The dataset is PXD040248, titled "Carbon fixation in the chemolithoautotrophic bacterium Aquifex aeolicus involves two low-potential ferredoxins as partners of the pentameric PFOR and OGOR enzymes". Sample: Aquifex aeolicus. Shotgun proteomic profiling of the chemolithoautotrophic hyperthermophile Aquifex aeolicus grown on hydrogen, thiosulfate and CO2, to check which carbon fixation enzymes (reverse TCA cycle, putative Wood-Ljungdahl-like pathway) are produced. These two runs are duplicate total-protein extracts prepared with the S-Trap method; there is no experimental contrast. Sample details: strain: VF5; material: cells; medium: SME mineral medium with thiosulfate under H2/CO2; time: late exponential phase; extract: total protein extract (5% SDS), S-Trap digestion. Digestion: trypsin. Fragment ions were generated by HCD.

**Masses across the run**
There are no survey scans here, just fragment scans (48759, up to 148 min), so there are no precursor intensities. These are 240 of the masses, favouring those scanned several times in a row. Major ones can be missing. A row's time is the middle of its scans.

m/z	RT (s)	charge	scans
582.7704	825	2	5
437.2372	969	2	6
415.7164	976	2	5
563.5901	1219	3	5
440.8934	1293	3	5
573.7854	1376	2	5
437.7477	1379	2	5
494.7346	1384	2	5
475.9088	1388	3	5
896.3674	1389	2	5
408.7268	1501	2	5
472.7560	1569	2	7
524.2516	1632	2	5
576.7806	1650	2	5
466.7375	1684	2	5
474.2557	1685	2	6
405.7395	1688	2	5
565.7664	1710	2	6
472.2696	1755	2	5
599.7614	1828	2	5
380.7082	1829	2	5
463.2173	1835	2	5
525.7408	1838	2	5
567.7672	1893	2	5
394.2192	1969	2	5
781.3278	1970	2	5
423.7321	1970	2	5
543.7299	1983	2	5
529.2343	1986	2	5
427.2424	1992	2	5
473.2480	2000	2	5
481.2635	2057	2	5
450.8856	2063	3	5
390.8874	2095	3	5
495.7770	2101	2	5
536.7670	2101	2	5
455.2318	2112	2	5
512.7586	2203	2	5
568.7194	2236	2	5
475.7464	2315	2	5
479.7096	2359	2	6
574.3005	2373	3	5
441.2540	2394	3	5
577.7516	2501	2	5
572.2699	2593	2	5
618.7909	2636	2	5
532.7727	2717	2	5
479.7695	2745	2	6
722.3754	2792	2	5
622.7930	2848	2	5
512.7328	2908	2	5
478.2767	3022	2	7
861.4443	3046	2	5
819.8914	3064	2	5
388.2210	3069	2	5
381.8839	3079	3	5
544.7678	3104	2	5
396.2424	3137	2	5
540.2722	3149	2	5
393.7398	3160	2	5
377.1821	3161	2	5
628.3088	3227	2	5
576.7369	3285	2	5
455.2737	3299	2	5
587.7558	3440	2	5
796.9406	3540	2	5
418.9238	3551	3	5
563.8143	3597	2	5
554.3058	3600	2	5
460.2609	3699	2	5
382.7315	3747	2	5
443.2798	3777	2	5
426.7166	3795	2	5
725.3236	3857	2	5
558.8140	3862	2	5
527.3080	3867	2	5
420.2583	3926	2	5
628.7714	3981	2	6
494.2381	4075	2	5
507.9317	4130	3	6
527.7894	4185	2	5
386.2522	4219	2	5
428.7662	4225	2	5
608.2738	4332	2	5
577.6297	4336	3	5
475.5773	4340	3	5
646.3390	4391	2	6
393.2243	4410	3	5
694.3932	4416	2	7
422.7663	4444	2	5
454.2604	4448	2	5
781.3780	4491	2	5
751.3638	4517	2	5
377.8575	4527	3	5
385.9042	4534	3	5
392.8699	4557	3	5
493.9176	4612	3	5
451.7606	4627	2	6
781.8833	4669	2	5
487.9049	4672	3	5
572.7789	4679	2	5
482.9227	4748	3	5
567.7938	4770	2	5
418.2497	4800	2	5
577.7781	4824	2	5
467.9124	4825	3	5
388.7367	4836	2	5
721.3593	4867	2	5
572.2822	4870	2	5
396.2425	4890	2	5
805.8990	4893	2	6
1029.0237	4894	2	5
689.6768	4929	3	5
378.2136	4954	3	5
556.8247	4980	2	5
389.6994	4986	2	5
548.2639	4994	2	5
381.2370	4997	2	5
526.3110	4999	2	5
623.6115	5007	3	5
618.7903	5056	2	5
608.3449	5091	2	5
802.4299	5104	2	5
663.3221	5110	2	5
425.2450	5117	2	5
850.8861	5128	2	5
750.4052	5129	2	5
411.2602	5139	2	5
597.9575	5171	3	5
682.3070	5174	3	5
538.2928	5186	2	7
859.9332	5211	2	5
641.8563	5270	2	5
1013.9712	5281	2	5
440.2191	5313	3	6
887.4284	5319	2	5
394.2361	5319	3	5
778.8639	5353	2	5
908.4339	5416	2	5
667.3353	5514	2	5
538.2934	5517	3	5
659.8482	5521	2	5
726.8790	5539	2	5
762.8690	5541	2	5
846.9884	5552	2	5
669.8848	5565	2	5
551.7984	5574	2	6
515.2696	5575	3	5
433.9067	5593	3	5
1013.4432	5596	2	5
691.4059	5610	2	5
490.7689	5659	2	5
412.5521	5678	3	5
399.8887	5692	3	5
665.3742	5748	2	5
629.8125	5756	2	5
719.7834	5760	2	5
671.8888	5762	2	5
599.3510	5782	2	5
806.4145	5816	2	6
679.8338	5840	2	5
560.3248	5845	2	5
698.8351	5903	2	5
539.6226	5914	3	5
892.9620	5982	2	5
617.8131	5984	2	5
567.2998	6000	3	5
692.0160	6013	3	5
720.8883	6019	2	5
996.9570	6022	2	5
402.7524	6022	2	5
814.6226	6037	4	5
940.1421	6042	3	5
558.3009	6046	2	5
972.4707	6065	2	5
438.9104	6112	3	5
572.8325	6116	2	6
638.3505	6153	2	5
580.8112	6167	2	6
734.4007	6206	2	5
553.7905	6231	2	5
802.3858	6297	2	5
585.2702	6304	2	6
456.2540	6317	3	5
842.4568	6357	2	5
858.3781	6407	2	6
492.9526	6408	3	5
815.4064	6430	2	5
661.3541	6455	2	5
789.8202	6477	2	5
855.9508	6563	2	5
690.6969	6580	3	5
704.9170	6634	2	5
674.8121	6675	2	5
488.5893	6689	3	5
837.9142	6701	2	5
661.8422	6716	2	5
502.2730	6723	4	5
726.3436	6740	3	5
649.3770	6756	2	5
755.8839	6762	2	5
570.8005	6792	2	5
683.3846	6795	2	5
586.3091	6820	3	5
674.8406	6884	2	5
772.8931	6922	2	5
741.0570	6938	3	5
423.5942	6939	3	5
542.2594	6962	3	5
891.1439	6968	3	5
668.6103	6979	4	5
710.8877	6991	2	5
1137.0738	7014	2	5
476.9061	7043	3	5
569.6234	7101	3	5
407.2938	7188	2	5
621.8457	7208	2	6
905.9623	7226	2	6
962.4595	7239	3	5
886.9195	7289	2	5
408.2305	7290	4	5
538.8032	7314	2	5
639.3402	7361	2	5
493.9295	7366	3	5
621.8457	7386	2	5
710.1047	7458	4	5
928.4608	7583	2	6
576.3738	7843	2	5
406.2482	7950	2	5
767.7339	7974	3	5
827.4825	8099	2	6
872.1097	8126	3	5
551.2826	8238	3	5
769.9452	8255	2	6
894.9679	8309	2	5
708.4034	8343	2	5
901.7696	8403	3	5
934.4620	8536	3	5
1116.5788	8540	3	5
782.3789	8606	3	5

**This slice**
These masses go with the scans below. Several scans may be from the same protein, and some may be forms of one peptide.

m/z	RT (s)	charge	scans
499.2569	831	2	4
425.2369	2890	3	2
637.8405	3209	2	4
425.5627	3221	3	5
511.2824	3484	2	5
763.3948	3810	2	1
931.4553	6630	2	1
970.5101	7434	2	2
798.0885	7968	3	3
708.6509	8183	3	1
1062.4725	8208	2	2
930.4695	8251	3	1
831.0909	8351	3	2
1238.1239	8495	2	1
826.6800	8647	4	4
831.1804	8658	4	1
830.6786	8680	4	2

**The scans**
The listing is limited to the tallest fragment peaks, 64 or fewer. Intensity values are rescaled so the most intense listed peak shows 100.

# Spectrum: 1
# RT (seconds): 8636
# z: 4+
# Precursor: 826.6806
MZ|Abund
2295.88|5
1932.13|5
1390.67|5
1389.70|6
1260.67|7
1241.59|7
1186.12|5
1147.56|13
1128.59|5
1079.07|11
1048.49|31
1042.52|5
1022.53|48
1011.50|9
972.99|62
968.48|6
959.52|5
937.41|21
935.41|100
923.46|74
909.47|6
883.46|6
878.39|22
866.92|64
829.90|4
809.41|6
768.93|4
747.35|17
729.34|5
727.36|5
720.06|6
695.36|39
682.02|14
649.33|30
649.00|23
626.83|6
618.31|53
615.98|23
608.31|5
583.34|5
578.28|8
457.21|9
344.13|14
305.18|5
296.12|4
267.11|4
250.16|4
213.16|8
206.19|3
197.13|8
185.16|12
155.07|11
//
Putative peptide: HEDTIVQRPAEIPMDLVVLVLGMEPSEGTK (secure)
Fragment assignments: 935.41 (y9), 923.46 (b16 2+), 866.92 (b15 2+), 972.99 (b17 2+), 618.31 (y6), 1022.53 (b18 2+), 695.36 (b12 2+), 1048.49 (y10), 649.33 (b17 3+ isotope), 615.98 (b16 3+), 649.00 (b17 3+), 878.39 (y8), 747.35 (y7), 344.13 (int PMD), 682.02 (b18 3+), 185.16 (int IV-CO), 1079.07 (b19 2+), 213.16 (int IV), 578.28 (b15 3+), 909.47 (y17 2+), 809.41 (b14 2+), 1389.70 (b12), 729.34 (y7-H2O), 305.18 (y3), 267.11 (b2)

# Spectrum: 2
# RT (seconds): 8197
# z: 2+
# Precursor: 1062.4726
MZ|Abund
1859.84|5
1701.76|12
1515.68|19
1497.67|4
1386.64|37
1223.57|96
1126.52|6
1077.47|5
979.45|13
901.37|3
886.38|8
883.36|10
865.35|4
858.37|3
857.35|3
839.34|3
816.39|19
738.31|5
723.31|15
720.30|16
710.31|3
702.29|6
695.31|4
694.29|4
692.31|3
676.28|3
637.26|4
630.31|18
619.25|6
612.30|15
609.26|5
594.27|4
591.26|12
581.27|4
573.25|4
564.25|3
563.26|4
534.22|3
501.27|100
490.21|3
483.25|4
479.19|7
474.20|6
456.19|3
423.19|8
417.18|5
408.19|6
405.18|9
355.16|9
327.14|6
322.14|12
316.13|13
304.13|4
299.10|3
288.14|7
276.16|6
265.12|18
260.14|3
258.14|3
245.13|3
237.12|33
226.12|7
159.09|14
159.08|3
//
Putative peptide: TYGTWEYPFYWEPQEK (secure)
Fragment assignments: 501.27 (y4), 1223.57 (y9), 1386.64 (y10), 237.12 (a2), 1515.68 (y11), 816.39 (y6), 630.31 (y5), 265.12 (b2), 720.30 (b6-H2O), 723.31 (int PFYWE), 159.09 (imm(W)), 316.13 (int WE), 979.45 (y7), 322.14 (b3), 1701.76 (y12), 591.26 (b5-H2O), 883.36 (b7-H2O), 405.18 (b4-H2O), 355.16 (int EPQ), 423.19 (b4), 479.19 (int WEY), 226.12 (int PQ), 288.14 (int TW), 1126.52 (y8), 474.20 (int GTWE), 408.19 (int YPF), 276.16 (y2), 1859.84 (y14), 417.18 (int TWE), 738.31 (b6), 609.26 (b5), 483.25 (y4-H2O), 304.13 (b3-H2O), 594.27 (int PFYW), 581.27 (a5), 1497.67 (y11-H2O), 260.14 (int TW-CO), 901.37 (b7), 258.14 (y2-H2O), 710.31 (a6), 159.08 (int GT), 245.13 (int PF)

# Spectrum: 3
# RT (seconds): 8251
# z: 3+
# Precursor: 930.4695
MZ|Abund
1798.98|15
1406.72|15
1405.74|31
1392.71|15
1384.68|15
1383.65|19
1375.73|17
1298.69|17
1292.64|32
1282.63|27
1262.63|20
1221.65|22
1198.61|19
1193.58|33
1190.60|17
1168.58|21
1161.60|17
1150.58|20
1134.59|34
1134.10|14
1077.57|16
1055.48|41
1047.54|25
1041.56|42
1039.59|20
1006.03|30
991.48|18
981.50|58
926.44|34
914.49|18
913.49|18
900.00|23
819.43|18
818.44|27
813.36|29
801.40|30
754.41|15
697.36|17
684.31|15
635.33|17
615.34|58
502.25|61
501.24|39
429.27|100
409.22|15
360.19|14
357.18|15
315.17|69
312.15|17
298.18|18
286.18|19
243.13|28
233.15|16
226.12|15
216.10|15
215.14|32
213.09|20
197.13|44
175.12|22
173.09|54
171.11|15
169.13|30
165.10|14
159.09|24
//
Putative peptide: KGELGYGIYPDVITNLELEQM[Oxidation]FSR at M+1 (secure)
Fragment assignments: 315.17 (b3), 981.50 (b9), 1055.48 (y8), 926.44 (y7), 1193.58 (b11), 1292.64 (b12), 1405.74 (b13), 801.40 (b8-NH3), 813.36 (y6), 1282.63 (y10), 818.44 (b8), 175.12 (y1), 1168.58 (y9), 1383.65 (y11), 991.48 (y8-CH4SO), 312.15 (int PDV), 1190.60 (b21 2+), 409.22 (y3), 684.31 (y5), 357.18 (int NLE)

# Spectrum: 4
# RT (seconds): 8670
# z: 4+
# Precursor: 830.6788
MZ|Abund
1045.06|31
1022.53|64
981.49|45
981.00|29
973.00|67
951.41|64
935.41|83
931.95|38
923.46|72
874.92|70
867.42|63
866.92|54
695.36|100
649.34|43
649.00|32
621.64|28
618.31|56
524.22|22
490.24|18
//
Against scan 1, this peptide measures about 15.99 Da heavier. Shared peaks include that scan's b12 2+, b15 2+, b16 2+, b17 2+, b17 3+, b18 2+ and y6. Moved by the same mass: that scan's y9 to 951.41.
Putative peptide: HEDTIVQRPAEIPMDLVVLVLGM[Oxidation]EPSEGTK (probable); else HEDTIVQRPAEIPM[Oxidation]DLVVLVLGMEPSEGTK (outside chance)
Positional isomers that this scan does not fully resolve.
Fragment assignments for the leading candidate: 695.36 (b12 2+), 923.46 (b16 2+), 973.00 (b17 2+), 1022.53 (b18 2+), 951.41 (y9), 867.42 (b15 2+ isotope), 618.31 (y6), 866.92 (b15 2+), 649.00 (b17 3+), 490.24 (b8 2+)

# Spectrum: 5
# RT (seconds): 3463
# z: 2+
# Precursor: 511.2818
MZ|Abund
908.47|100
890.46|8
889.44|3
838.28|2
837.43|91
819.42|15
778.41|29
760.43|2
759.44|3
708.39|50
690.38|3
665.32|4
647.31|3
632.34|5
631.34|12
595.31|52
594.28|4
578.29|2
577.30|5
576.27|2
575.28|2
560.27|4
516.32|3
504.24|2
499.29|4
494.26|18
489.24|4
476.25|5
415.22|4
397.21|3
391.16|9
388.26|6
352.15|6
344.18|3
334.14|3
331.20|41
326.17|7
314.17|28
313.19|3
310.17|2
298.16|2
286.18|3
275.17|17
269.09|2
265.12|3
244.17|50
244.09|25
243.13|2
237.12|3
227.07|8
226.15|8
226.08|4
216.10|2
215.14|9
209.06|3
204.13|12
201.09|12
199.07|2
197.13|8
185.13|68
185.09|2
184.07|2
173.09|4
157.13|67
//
Putative peptide: IAEITYSPK (secure)
Fragment assignments: 908.47 (y8), 837.43 (y7), 185.13 (b2), 157.13 (a2), 595.31 (y5), 708.39 (y6), 244.17 (y2), 331.20 (y3), 314.17 (b3), 494.26 (y4), 819.42 (y7-H2O), 201.09 (int AE), 215.14 (int IT), 226.15 (y2-H2O), 197.13 (int IT-H2O), 890.46 (y8-H2O), 326.17 (int EIT-H2O), 352.15 (int TYS), 476.25 (y4-H2O), 577.30 (y5-H2O), 415.22 (int AEIT), 173.09 (int AE-CO), 344.18 (int EIT), 313.19 (y3-H2O), 286.18 (a3), 334.14 (int TYS-H2O), 690.38 (y6-H2O), 237.12 (int TY-CO), 265.12 (int TY), 243.13 (int EI), 298.16 (y5 2+), 185.09 (int SP)

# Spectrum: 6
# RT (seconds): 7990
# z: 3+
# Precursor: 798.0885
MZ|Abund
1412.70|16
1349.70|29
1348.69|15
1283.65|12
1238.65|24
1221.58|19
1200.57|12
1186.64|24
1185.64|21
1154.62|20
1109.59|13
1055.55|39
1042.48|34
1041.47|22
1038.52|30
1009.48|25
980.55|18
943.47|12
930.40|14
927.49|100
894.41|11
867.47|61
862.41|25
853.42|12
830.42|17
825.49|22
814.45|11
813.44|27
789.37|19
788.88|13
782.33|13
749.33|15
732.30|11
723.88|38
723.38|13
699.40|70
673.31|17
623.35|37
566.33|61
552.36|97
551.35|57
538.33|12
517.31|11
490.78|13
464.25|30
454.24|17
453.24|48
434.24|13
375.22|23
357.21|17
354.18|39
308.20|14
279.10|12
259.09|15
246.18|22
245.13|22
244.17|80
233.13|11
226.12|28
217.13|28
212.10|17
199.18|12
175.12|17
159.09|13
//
Putative peptide: PQQVLGPFIEEVQNNPNIEVK (secure)
Fragment assignments: 927.49 (y8), 699.40 (y6), 566.33 (b5), 867.47 (b8), 453.24 (b4), 354.18 (b3), 1055.55 (y9), 623.35 (b6), 1038.52 (y9-NH3), 464.25 (y8 2+), 226.12 (b2), 217.13 (int PF-CO), 813.44 (y7), 1238.65 (b11), 375.22 (y3), 246.18 (y2), 245.13 (int PF), 1154.62 (y10), 980.55 (b9), 357.21 (y3-H2O), 212.10 (int NP), 1412.70 (y12), 259.09 (int EE), 1109.59 (b10), 1283.65 (y11), 538.33 (a5)

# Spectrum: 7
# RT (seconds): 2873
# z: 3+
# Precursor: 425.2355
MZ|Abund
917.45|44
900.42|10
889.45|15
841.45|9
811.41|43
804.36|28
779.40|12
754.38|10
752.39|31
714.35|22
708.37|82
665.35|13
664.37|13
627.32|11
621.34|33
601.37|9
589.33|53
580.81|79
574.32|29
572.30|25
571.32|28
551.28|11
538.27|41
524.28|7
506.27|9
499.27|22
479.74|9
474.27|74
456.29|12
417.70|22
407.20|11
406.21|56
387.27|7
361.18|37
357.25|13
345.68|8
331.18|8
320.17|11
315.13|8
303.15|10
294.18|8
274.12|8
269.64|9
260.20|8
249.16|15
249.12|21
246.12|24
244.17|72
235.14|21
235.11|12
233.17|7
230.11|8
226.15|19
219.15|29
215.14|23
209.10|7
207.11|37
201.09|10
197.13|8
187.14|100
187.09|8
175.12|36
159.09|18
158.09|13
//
Putative peptide: LYRPSNGELPK (secure)
Fragment assignments: 580.81 (y10 2+), 244.17 (y2), 917.45 (b8), 499.27 (y9 2+), 714.35 (b6-NH3), 226.15 (y2-H2O), 249.16 (a2), 889.45 (a8), 357.25 (y3), 900.42 (b8-NH3), 841.45 (y8)
Likely interfering peptide: AASFLADR/2 at m/z 425.72, with 175.12 (y1), 230.11 (b3), 361.18 (y3), 474.27 (y4), 621.34 (y5), 708.37 (y6), 779.40 (y7)

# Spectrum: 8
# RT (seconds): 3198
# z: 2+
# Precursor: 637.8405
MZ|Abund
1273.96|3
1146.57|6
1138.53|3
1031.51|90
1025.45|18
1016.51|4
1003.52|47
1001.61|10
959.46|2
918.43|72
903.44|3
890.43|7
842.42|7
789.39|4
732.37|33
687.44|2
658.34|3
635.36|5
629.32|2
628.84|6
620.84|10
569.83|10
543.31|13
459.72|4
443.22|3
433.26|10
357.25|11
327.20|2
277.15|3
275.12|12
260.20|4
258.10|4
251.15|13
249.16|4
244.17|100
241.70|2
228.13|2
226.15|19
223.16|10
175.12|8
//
Relative to scan 7, this peptide measures about 0.98 Da heavier. The peaks in common include that scan's y2 and y3. Moved by the same mass: scan 7's b8 to 918.43, y8 to 842.42.
Putative peptide: LYRPSN[Deamidated]GELPK (secure)
Fragment assignments: 244.17 (y2), 1031.51 (b9), 918.43 (b8), 1003.52 (a9), 732.37 (b6), 226.15 (y2-H2O), 543.31 (y5), 357.25 (y3), 433.26 (b3), 842.42 (y8), 890.43 (a8), 628.84 (p-H2O 2+), 459.72 (b8 2+), 789.39 (b7), 249.16 (a2), 277.15 (b2), 658.34 (y6), 629.32 (p-NH3 2+)

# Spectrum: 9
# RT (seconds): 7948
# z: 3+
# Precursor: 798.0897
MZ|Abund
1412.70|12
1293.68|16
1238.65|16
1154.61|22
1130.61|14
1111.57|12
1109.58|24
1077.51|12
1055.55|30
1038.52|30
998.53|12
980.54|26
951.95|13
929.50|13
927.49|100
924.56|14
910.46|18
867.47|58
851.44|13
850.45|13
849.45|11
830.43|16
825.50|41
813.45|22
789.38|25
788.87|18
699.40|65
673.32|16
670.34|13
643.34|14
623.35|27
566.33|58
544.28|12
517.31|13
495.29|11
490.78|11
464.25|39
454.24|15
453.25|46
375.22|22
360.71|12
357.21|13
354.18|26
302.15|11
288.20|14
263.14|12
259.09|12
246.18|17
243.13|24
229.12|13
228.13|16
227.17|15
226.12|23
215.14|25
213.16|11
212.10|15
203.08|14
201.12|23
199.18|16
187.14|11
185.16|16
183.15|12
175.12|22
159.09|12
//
The same precursor as scan 6. The peaks in common include scan 6's y3, y6, y7, y8, y8 2+, y9, y10 and y12.
Putative peptide: PQQVLGPFIEEVQNNPNIEVK (secure)
Fragment assignments: 927.49 (y8), 699.40 (y6), 867.47 (b8), 566.33 (b5), 453.25 (b4), 464.25 (y8 2+), 1055.55 (y9), 1038.52 (y9-NH3), 623.35 (b6), 354.18 (b3), 215.14 (int IE-CO), 243.13 (int IE), 201.12 (int EV-CO), 226.12 (b2), 813.45 (y7), 375.22 (y3), 1154.61 (y10), 910.46 (y8-NH3), 246.18 (y2), 1238.65 (b11), 228.13 (int QV), 185.16 (int VL-CO), 212.10 (int NP), 850.45 (b8-NH3), 229.12 (int EV), 357.21 (y3-H2O), 259.09 (int EE), 1412.70 (y12), 213.16 (int VL)

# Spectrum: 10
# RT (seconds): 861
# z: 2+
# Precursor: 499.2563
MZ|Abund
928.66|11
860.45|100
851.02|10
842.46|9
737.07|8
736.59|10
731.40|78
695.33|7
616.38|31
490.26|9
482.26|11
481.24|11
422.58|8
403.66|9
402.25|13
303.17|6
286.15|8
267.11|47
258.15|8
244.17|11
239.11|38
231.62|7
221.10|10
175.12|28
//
Putative peptide: HEDTIVQR (secure)
Fragment assignments: 860.45 (y7), 731.40 (y6), 267.11 (b2), 239.11 (a2), 616.38 (y5), 175.12 (y1), 402.25 (y3), 286.15 (y2-NH3), 695.33 (b6)

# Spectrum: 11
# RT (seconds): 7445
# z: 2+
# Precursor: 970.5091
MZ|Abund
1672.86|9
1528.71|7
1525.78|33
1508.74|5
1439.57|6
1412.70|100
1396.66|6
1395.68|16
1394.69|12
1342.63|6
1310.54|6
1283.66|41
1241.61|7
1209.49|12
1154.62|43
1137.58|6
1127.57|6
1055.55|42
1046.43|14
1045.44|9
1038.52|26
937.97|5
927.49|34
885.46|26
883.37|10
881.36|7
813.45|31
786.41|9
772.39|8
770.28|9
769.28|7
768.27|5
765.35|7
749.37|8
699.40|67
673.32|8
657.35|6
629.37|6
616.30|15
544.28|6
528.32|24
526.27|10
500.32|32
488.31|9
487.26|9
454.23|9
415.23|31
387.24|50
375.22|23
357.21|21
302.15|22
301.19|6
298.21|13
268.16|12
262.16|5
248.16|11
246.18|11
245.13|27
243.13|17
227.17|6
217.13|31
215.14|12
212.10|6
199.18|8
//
Against scan 6, this peptide measures about 452.24 Da lighter. Recurring here: that scan's y3, y6, y7, y8, y9, y10, y11 and y12. Shifted by that mass: that scan's b8 to 415.23 (b4 here), b9 to 528.32 (b5 here), b10 to 657.35 (b6 here), b11 to 786.41 (b7 here).
Putative peptide: LGPFIEEVQNNPNIEVK (secure)
Fragment assignments: 1412.70 (y12), 699.40 (y6), 387.24 (a4), 1154.62 (y10), 1055.55 (y9), 1283.66 (y11), 927.49 (y8), 1525.78 (y13), 500.32 (a5), 217.13 (int PF-CO), 415.23 (b4), 813.45 (y7), 245.13 (int PF), 1038.52 (y9-NH3), 885.46 (b8), 528.32 (b5), 375.22 (y3), 302.15 (int GPF), 357.21 (y3-H2O), 243.13 (int IE), 1395.68 (y12-NH3), 616.30 (int PFIEE), 268.16 (b3), 215.14 (int IE-CO), 1394.69 (y12-H2O), 246.18 (y2), 454.23 (int PNIE), 1672.86 (y14), 488.31 (y4), 487.26 (int PFIE), 786.41 (b7), 1241.61 (b11), 212.10 (int NP), 629.37 (a6), 657.35 (b6), 1127.57 (b10), 1137.58 (y10-NH3), 1508.74 (y13-NH3)

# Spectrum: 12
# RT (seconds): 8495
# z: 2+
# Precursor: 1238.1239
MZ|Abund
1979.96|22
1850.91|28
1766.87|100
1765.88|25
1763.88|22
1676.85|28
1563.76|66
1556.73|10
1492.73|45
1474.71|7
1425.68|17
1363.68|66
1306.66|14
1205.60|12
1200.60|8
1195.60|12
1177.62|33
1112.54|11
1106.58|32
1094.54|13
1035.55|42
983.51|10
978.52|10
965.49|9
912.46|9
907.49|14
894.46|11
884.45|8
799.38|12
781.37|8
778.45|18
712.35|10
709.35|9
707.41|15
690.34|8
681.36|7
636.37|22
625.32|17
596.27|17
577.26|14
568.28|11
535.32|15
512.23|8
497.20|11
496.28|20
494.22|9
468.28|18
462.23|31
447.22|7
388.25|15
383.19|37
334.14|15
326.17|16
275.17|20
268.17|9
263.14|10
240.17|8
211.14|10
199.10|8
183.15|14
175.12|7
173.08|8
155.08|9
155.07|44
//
Putative peptide: GPIDIESSLAEGEAAGAEAATFLGAK (probable)
Fragment assignments: 1363.68 (y15), 1563.76 (y17), 1492.73 (y16), 1035.55 (y11), 383.19 (b4), 1177.62 (y13), 1106.58 (y12), 1676.85 (y18), 1850.91 (y20), 1979.96 (y21), 1763.88 (y19), 636.37 (y6), 275.17 (y3), 496.28 (b5), 778.45 (y8), 468.28 (a5), 625.32 (b6), 326.17 (int PID), 535.32 (y5), 388.25 (y4), 707.41 (y7), 907.49 (y9), 183.15 (int PI-CO), 1306.66 (y14), 1094.54 (b11-H2O), 799.38 (b8), 1112.54 (b11), 894.46 (b9-H2O), 712.35 (b7), 211.14 (int PI), 978.52 (y10), 983.51 (b10), 268.17 (b3), 912.46 (b9), 965.49 (b10-H2O), 155.08 (b2), 781.37 (b8-H2O), 1200.60 (y25-H2O 2+), 240.17 (a3), 1474.71 (y16-H2O)

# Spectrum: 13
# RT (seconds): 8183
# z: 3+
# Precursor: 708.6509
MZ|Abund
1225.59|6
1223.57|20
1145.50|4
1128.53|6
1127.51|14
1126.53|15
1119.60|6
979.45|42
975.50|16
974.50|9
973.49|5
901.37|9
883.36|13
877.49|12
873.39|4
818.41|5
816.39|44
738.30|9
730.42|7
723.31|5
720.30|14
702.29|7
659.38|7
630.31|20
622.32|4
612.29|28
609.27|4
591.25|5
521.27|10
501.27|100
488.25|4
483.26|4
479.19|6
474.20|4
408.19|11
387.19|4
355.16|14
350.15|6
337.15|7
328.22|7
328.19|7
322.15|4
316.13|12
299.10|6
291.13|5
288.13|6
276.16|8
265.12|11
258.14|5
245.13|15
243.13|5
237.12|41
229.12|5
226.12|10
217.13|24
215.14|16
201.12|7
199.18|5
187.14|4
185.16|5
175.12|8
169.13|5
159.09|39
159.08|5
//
The same neutral mass as scan 2, at another charge and at about the same time. Recurring here: scan 2's b7, y2, y4, y5, y6, y7, y8 and y9.
Putative peptide: TYGTWEYPFYWEPQEK (secure)
Fragment assignments: 501.27 (y4), 816.39 (y6), 979.45 (y7), 237.12 (a2), 159.09 (imm(W)), 612.29 (y9 2+), 217.13 (int PF-CO), 630.31 (y5), 1223.57 (y9), 245.13 (int PF), 1126.53 (y8), 720.30 (b6-H2O), 355.16 (int EPQ), 883.36 (b7-H2O), 316.13 (int WE), 265.12 (b2), 408.19 (int YPF), 226.12 (int PQ), 901.37 (b7), 738.30 (b6), 276.16 (y2), 337.15 (int EPQ-H2O), 350.15 (int YW), 288.13 (int TW), 479.19 (int WEY), 591.25 (b5-H2O), 159.08 (int GT), 723.31 (int PFYWE), 258.14 (y2-H2O), 474.20 (int GTWE), 1145.50 (b9), 609.27 (b5), 387.19 (y3-NH3), 483.26 (y4-H2O)

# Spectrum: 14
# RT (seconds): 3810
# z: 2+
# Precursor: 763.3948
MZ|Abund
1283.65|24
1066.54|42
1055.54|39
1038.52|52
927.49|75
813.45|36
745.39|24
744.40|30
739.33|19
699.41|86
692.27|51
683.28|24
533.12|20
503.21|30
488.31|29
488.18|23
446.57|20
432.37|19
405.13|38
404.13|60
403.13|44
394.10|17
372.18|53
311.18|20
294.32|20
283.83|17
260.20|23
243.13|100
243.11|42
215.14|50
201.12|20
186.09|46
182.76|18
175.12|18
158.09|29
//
Relative to scan 11, this peptide measures about 414.23 Da lighter. Shared peaks include that scan's y4, y6, y7, y8, y9 and y11. Shifted by that mass: scan 11's b7 to 372.18 (b3 here).
Putative peptide: IEEVQNNPNIEVK (secure)
Fragment assignments: 243.13 (b2), 699.41 (y6), 927.49 (y8), 372.18 (b3), 1038.52 (y9-NH3), 215.14 (a2), 243.11 (int QN), 1055.54 (y9), 813.45 (y7), 488.31 (y4), 1283.65 (y11)

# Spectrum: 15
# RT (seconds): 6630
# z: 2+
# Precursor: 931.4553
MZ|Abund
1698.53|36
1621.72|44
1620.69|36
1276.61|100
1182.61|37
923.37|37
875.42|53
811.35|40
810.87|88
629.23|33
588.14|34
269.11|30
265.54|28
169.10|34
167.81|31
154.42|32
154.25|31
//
Putative peptide: unknown

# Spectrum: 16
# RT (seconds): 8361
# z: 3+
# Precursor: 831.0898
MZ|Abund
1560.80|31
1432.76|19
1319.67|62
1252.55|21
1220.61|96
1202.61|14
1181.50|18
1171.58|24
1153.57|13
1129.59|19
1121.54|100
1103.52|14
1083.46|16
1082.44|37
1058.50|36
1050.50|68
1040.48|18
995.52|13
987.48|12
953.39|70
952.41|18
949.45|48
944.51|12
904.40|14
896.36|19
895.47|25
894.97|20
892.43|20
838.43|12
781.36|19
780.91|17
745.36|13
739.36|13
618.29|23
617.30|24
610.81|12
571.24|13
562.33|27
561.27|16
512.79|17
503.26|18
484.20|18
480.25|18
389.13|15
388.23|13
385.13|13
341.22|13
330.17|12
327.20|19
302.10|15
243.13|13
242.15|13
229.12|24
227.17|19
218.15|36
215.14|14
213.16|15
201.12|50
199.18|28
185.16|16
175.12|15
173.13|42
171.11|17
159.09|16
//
Putative peptide: LSN[Deamidated]GETVEVGAIVVATGFQHFDAK at M+1 (probable)
Fragment assignments: 1121.54 (y10), 1220.61 (y11), 1050.50 (y9), 1319.67 (y12), 201.12 (b2), 949.45 (y8), 173.13 (a2), 218.15 (y2), 1058.50 (b11), 1560.80 (y15), 895.47 (y17 2+ isotope), 617.30 (y5), 1171.58 (b12), 229.12 (int VE), 894.97 (y17 2+), 892.43 (y7), 1432.76 (y13), 484.20 (b5-H2O), 1040.48 (b11-H2O), 480.25 (y4), 171.11 (int VA), 780.91 (y15 2+), 561.27 (y10 2+), 185.16 (int IV-CO), 213.16 (int IV), 389.13 (int SN[Deamidated]GE), 302.10 (int N[Deamidated]GE), 1103.52 (y10-H2O), 242.15 (int GAI), 341.22 (int VGAI), 745.36 (y6), 1153.57 (b12-H2O), 330.17 (int ETV), 610.81 (y11 2+), 944.51 (y18 2+)

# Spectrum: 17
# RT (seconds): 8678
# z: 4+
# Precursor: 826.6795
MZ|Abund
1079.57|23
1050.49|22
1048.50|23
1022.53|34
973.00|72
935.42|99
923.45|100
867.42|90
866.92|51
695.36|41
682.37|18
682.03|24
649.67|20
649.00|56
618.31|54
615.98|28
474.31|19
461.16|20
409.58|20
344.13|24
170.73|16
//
Same precursor as scan 1. The peaks in common include that scan's b16 3+, b17 2+, b17 3+, b18 2+, b18 3+, y6, y9 and y10.
Putative peptide: HEDTIVQRPAEIPMDLVVLVLGMEPSEGTK (probable)
Fragment assignments: 923.45 (b16 2+), 935.42 (y9), 867.42 (b15 2+ isotope), 973.00 (b17 2+), 649.00 (b17 3+), 618.31 (y6), 866.92 (b15 2+), 695.36 (b12 2+), 1022.53 (b18 2+), 615.98 (b16 3+), 344.13 (int PMD), 682.03 (b18 3+), 1048.50 (y10)

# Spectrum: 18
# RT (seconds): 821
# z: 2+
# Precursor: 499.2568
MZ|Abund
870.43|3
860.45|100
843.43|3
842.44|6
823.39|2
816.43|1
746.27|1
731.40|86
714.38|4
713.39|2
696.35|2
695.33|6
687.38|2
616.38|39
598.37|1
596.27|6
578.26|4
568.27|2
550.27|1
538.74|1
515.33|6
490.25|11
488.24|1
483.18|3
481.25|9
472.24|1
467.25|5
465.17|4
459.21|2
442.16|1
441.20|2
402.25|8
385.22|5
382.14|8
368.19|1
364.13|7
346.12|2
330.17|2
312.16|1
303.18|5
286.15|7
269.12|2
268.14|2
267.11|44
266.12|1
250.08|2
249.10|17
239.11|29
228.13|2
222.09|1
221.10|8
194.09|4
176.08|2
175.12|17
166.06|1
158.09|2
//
The same precursor as scan 10. Shared peaks include that scan's b2, b6, y1, y3, y5, y6 and y7.
Putative peptide: HEDTIVQR (secure)
Fragment assignments: 860.45 (y7), 731.40 (y6), 267.11 (b2), 616.38 (y5), 239.11 (a2), 175.12 (y1), 249.10 (b2-H2O), 490.25 (p-H2O 2+), 402.25 (y3), 382.14 (b3), 364.13 (b3-H2O), 286.15 (y2-NH3), 842.44 (y7-H2O), 596.27 (b5), 515.33 (y4), 695.33 (b6), 303.18 (y2), 385.22 (y3-NH3), 578.26 (b5-H2O), 465.17 (b4-H2O), 714.38 (y6-NH3), 483.18 (b4), 713.39 (y6-H2O), 228.13 (int VQ), 158.09 (y1-NH3), 568.27 (a5), 823.39 (b7), 459.21 (int EDTI), 330.17 (int DTI), 312.16 (int DTI-H2O), 598.37 (y5-H2O)

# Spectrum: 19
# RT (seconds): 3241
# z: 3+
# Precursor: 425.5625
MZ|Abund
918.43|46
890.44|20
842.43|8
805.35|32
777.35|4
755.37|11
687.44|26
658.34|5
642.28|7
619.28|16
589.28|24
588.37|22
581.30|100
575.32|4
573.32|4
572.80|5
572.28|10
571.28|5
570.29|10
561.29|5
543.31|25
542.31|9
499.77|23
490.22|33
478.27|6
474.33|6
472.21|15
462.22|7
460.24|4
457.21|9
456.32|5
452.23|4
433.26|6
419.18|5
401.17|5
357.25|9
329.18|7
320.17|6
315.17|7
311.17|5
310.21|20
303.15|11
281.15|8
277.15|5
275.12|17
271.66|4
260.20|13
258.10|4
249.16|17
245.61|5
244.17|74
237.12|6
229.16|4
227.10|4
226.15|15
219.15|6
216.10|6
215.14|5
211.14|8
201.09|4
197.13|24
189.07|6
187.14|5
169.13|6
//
The same neutral mass as scan 8, at another charge. Recurring here: scan 8's b2, b3, b8, y2, y3, y5, y6 and y8.
Putative peptide: LYRPSN[Deamidated]GELPK (secure)
Fragment assignments: 581.30 (y10 2+), 244.17 (y2), 918.43 (b8), 543.31 (y5), 499.77 (y9 2+), 890.44 (a8), 249.16 (a2), 226.15 (y2-H2O), 357.25 (y3), 842.43 (y8), 433.26 (b3), 277.15 (b2), 658.34 (y6)

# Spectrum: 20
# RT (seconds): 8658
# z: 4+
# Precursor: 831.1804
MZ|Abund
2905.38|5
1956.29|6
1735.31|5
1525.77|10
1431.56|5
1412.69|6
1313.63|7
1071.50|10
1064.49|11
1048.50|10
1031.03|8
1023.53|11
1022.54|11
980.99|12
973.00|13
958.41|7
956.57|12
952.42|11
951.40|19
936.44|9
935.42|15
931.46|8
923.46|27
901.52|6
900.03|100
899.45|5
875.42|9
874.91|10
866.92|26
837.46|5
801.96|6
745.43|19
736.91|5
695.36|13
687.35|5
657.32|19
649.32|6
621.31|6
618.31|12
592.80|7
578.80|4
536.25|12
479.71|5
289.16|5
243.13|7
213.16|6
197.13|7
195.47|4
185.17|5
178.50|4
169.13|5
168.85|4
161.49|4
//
Putative peptide: HEDTIVQRPAEIPMDLVVLVLGM[Oxidation]EPSEGTK at M+2 (favoured); else HEDTIVQRPAEIPM[Oxidation]DLVVLVLGMEPSEGTK at M+2 (outside chance)
Positional isomers that this scan does not fully resolve.
Fragment assignments for the leading candidate: 923.46 (b16 2+), 866.92 (b15 2+), 951.40 (y9), 973.00 (b17 2+), 695.36 (b12 2+), 618.31 (y6), 1064.49 (y10), 1022.54 (b18 2+)

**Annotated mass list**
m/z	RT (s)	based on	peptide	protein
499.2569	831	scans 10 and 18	HEDTIVQR	hdrA
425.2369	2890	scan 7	LYRPSNGELPK	hdrA
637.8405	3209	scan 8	LYRPSN[Deamidated]GELPK	hdrA
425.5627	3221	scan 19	LYRPSN[Deamidated]GELPK	hdrA
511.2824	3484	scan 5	IAEITYSPK	hdrA
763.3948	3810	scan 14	IEEVQNNPNIEVK	hdrA
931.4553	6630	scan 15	unlabelled	-
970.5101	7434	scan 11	LGPFIEEVQNNPNIEVK	hdrA
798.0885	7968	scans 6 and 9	PQQVLGPFIEEVQNNPNIEVK	hdrA
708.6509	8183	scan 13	TYGTWEYPFYWEPQEK	hdrA
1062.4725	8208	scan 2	TYGTWEYPFYWEPQEK	hdrA
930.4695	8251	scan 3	KGELGYGIYPDVITNLELEQM[Oxidation]FSR at M+1	hdrA
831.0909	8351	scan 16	LSN[Deamidated]GETVEVGAIVVATGFQHFDAK at M+1	hdrA
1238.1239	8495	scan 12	GPIDIESSLAEGEAAGAEAATFLGAK	hdrA
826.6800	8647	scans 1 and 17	HEDTIVQRPAEIPMDLVVLVLGMEPSEGTK	hdrA
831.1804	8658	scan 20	HEDTIVQRPAEIPMDLVVLVLGM[Oxidation]EPSEGTK at M+2 (site uncertain)	hdrA
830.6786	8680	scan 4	HEDTIVQRPAEIPMDLVVLVLGM[Oxidation]EPSEGTK (site uncertain)	hdrA

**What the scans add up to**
- Scans 1, 2, 3, 4, 5, 6, 7, 8, 9, 10, 11, 12, 13, 14, 16, 17, 18, 19 and 20: 11 peptides of Heterodisulfide reductase subunit A (hdrA, O66715). These scans cover residues 56-76, 95-118, 120-143, 147-157, 212-227, 237-245, 253-282 and 324-349 of its 352 residues.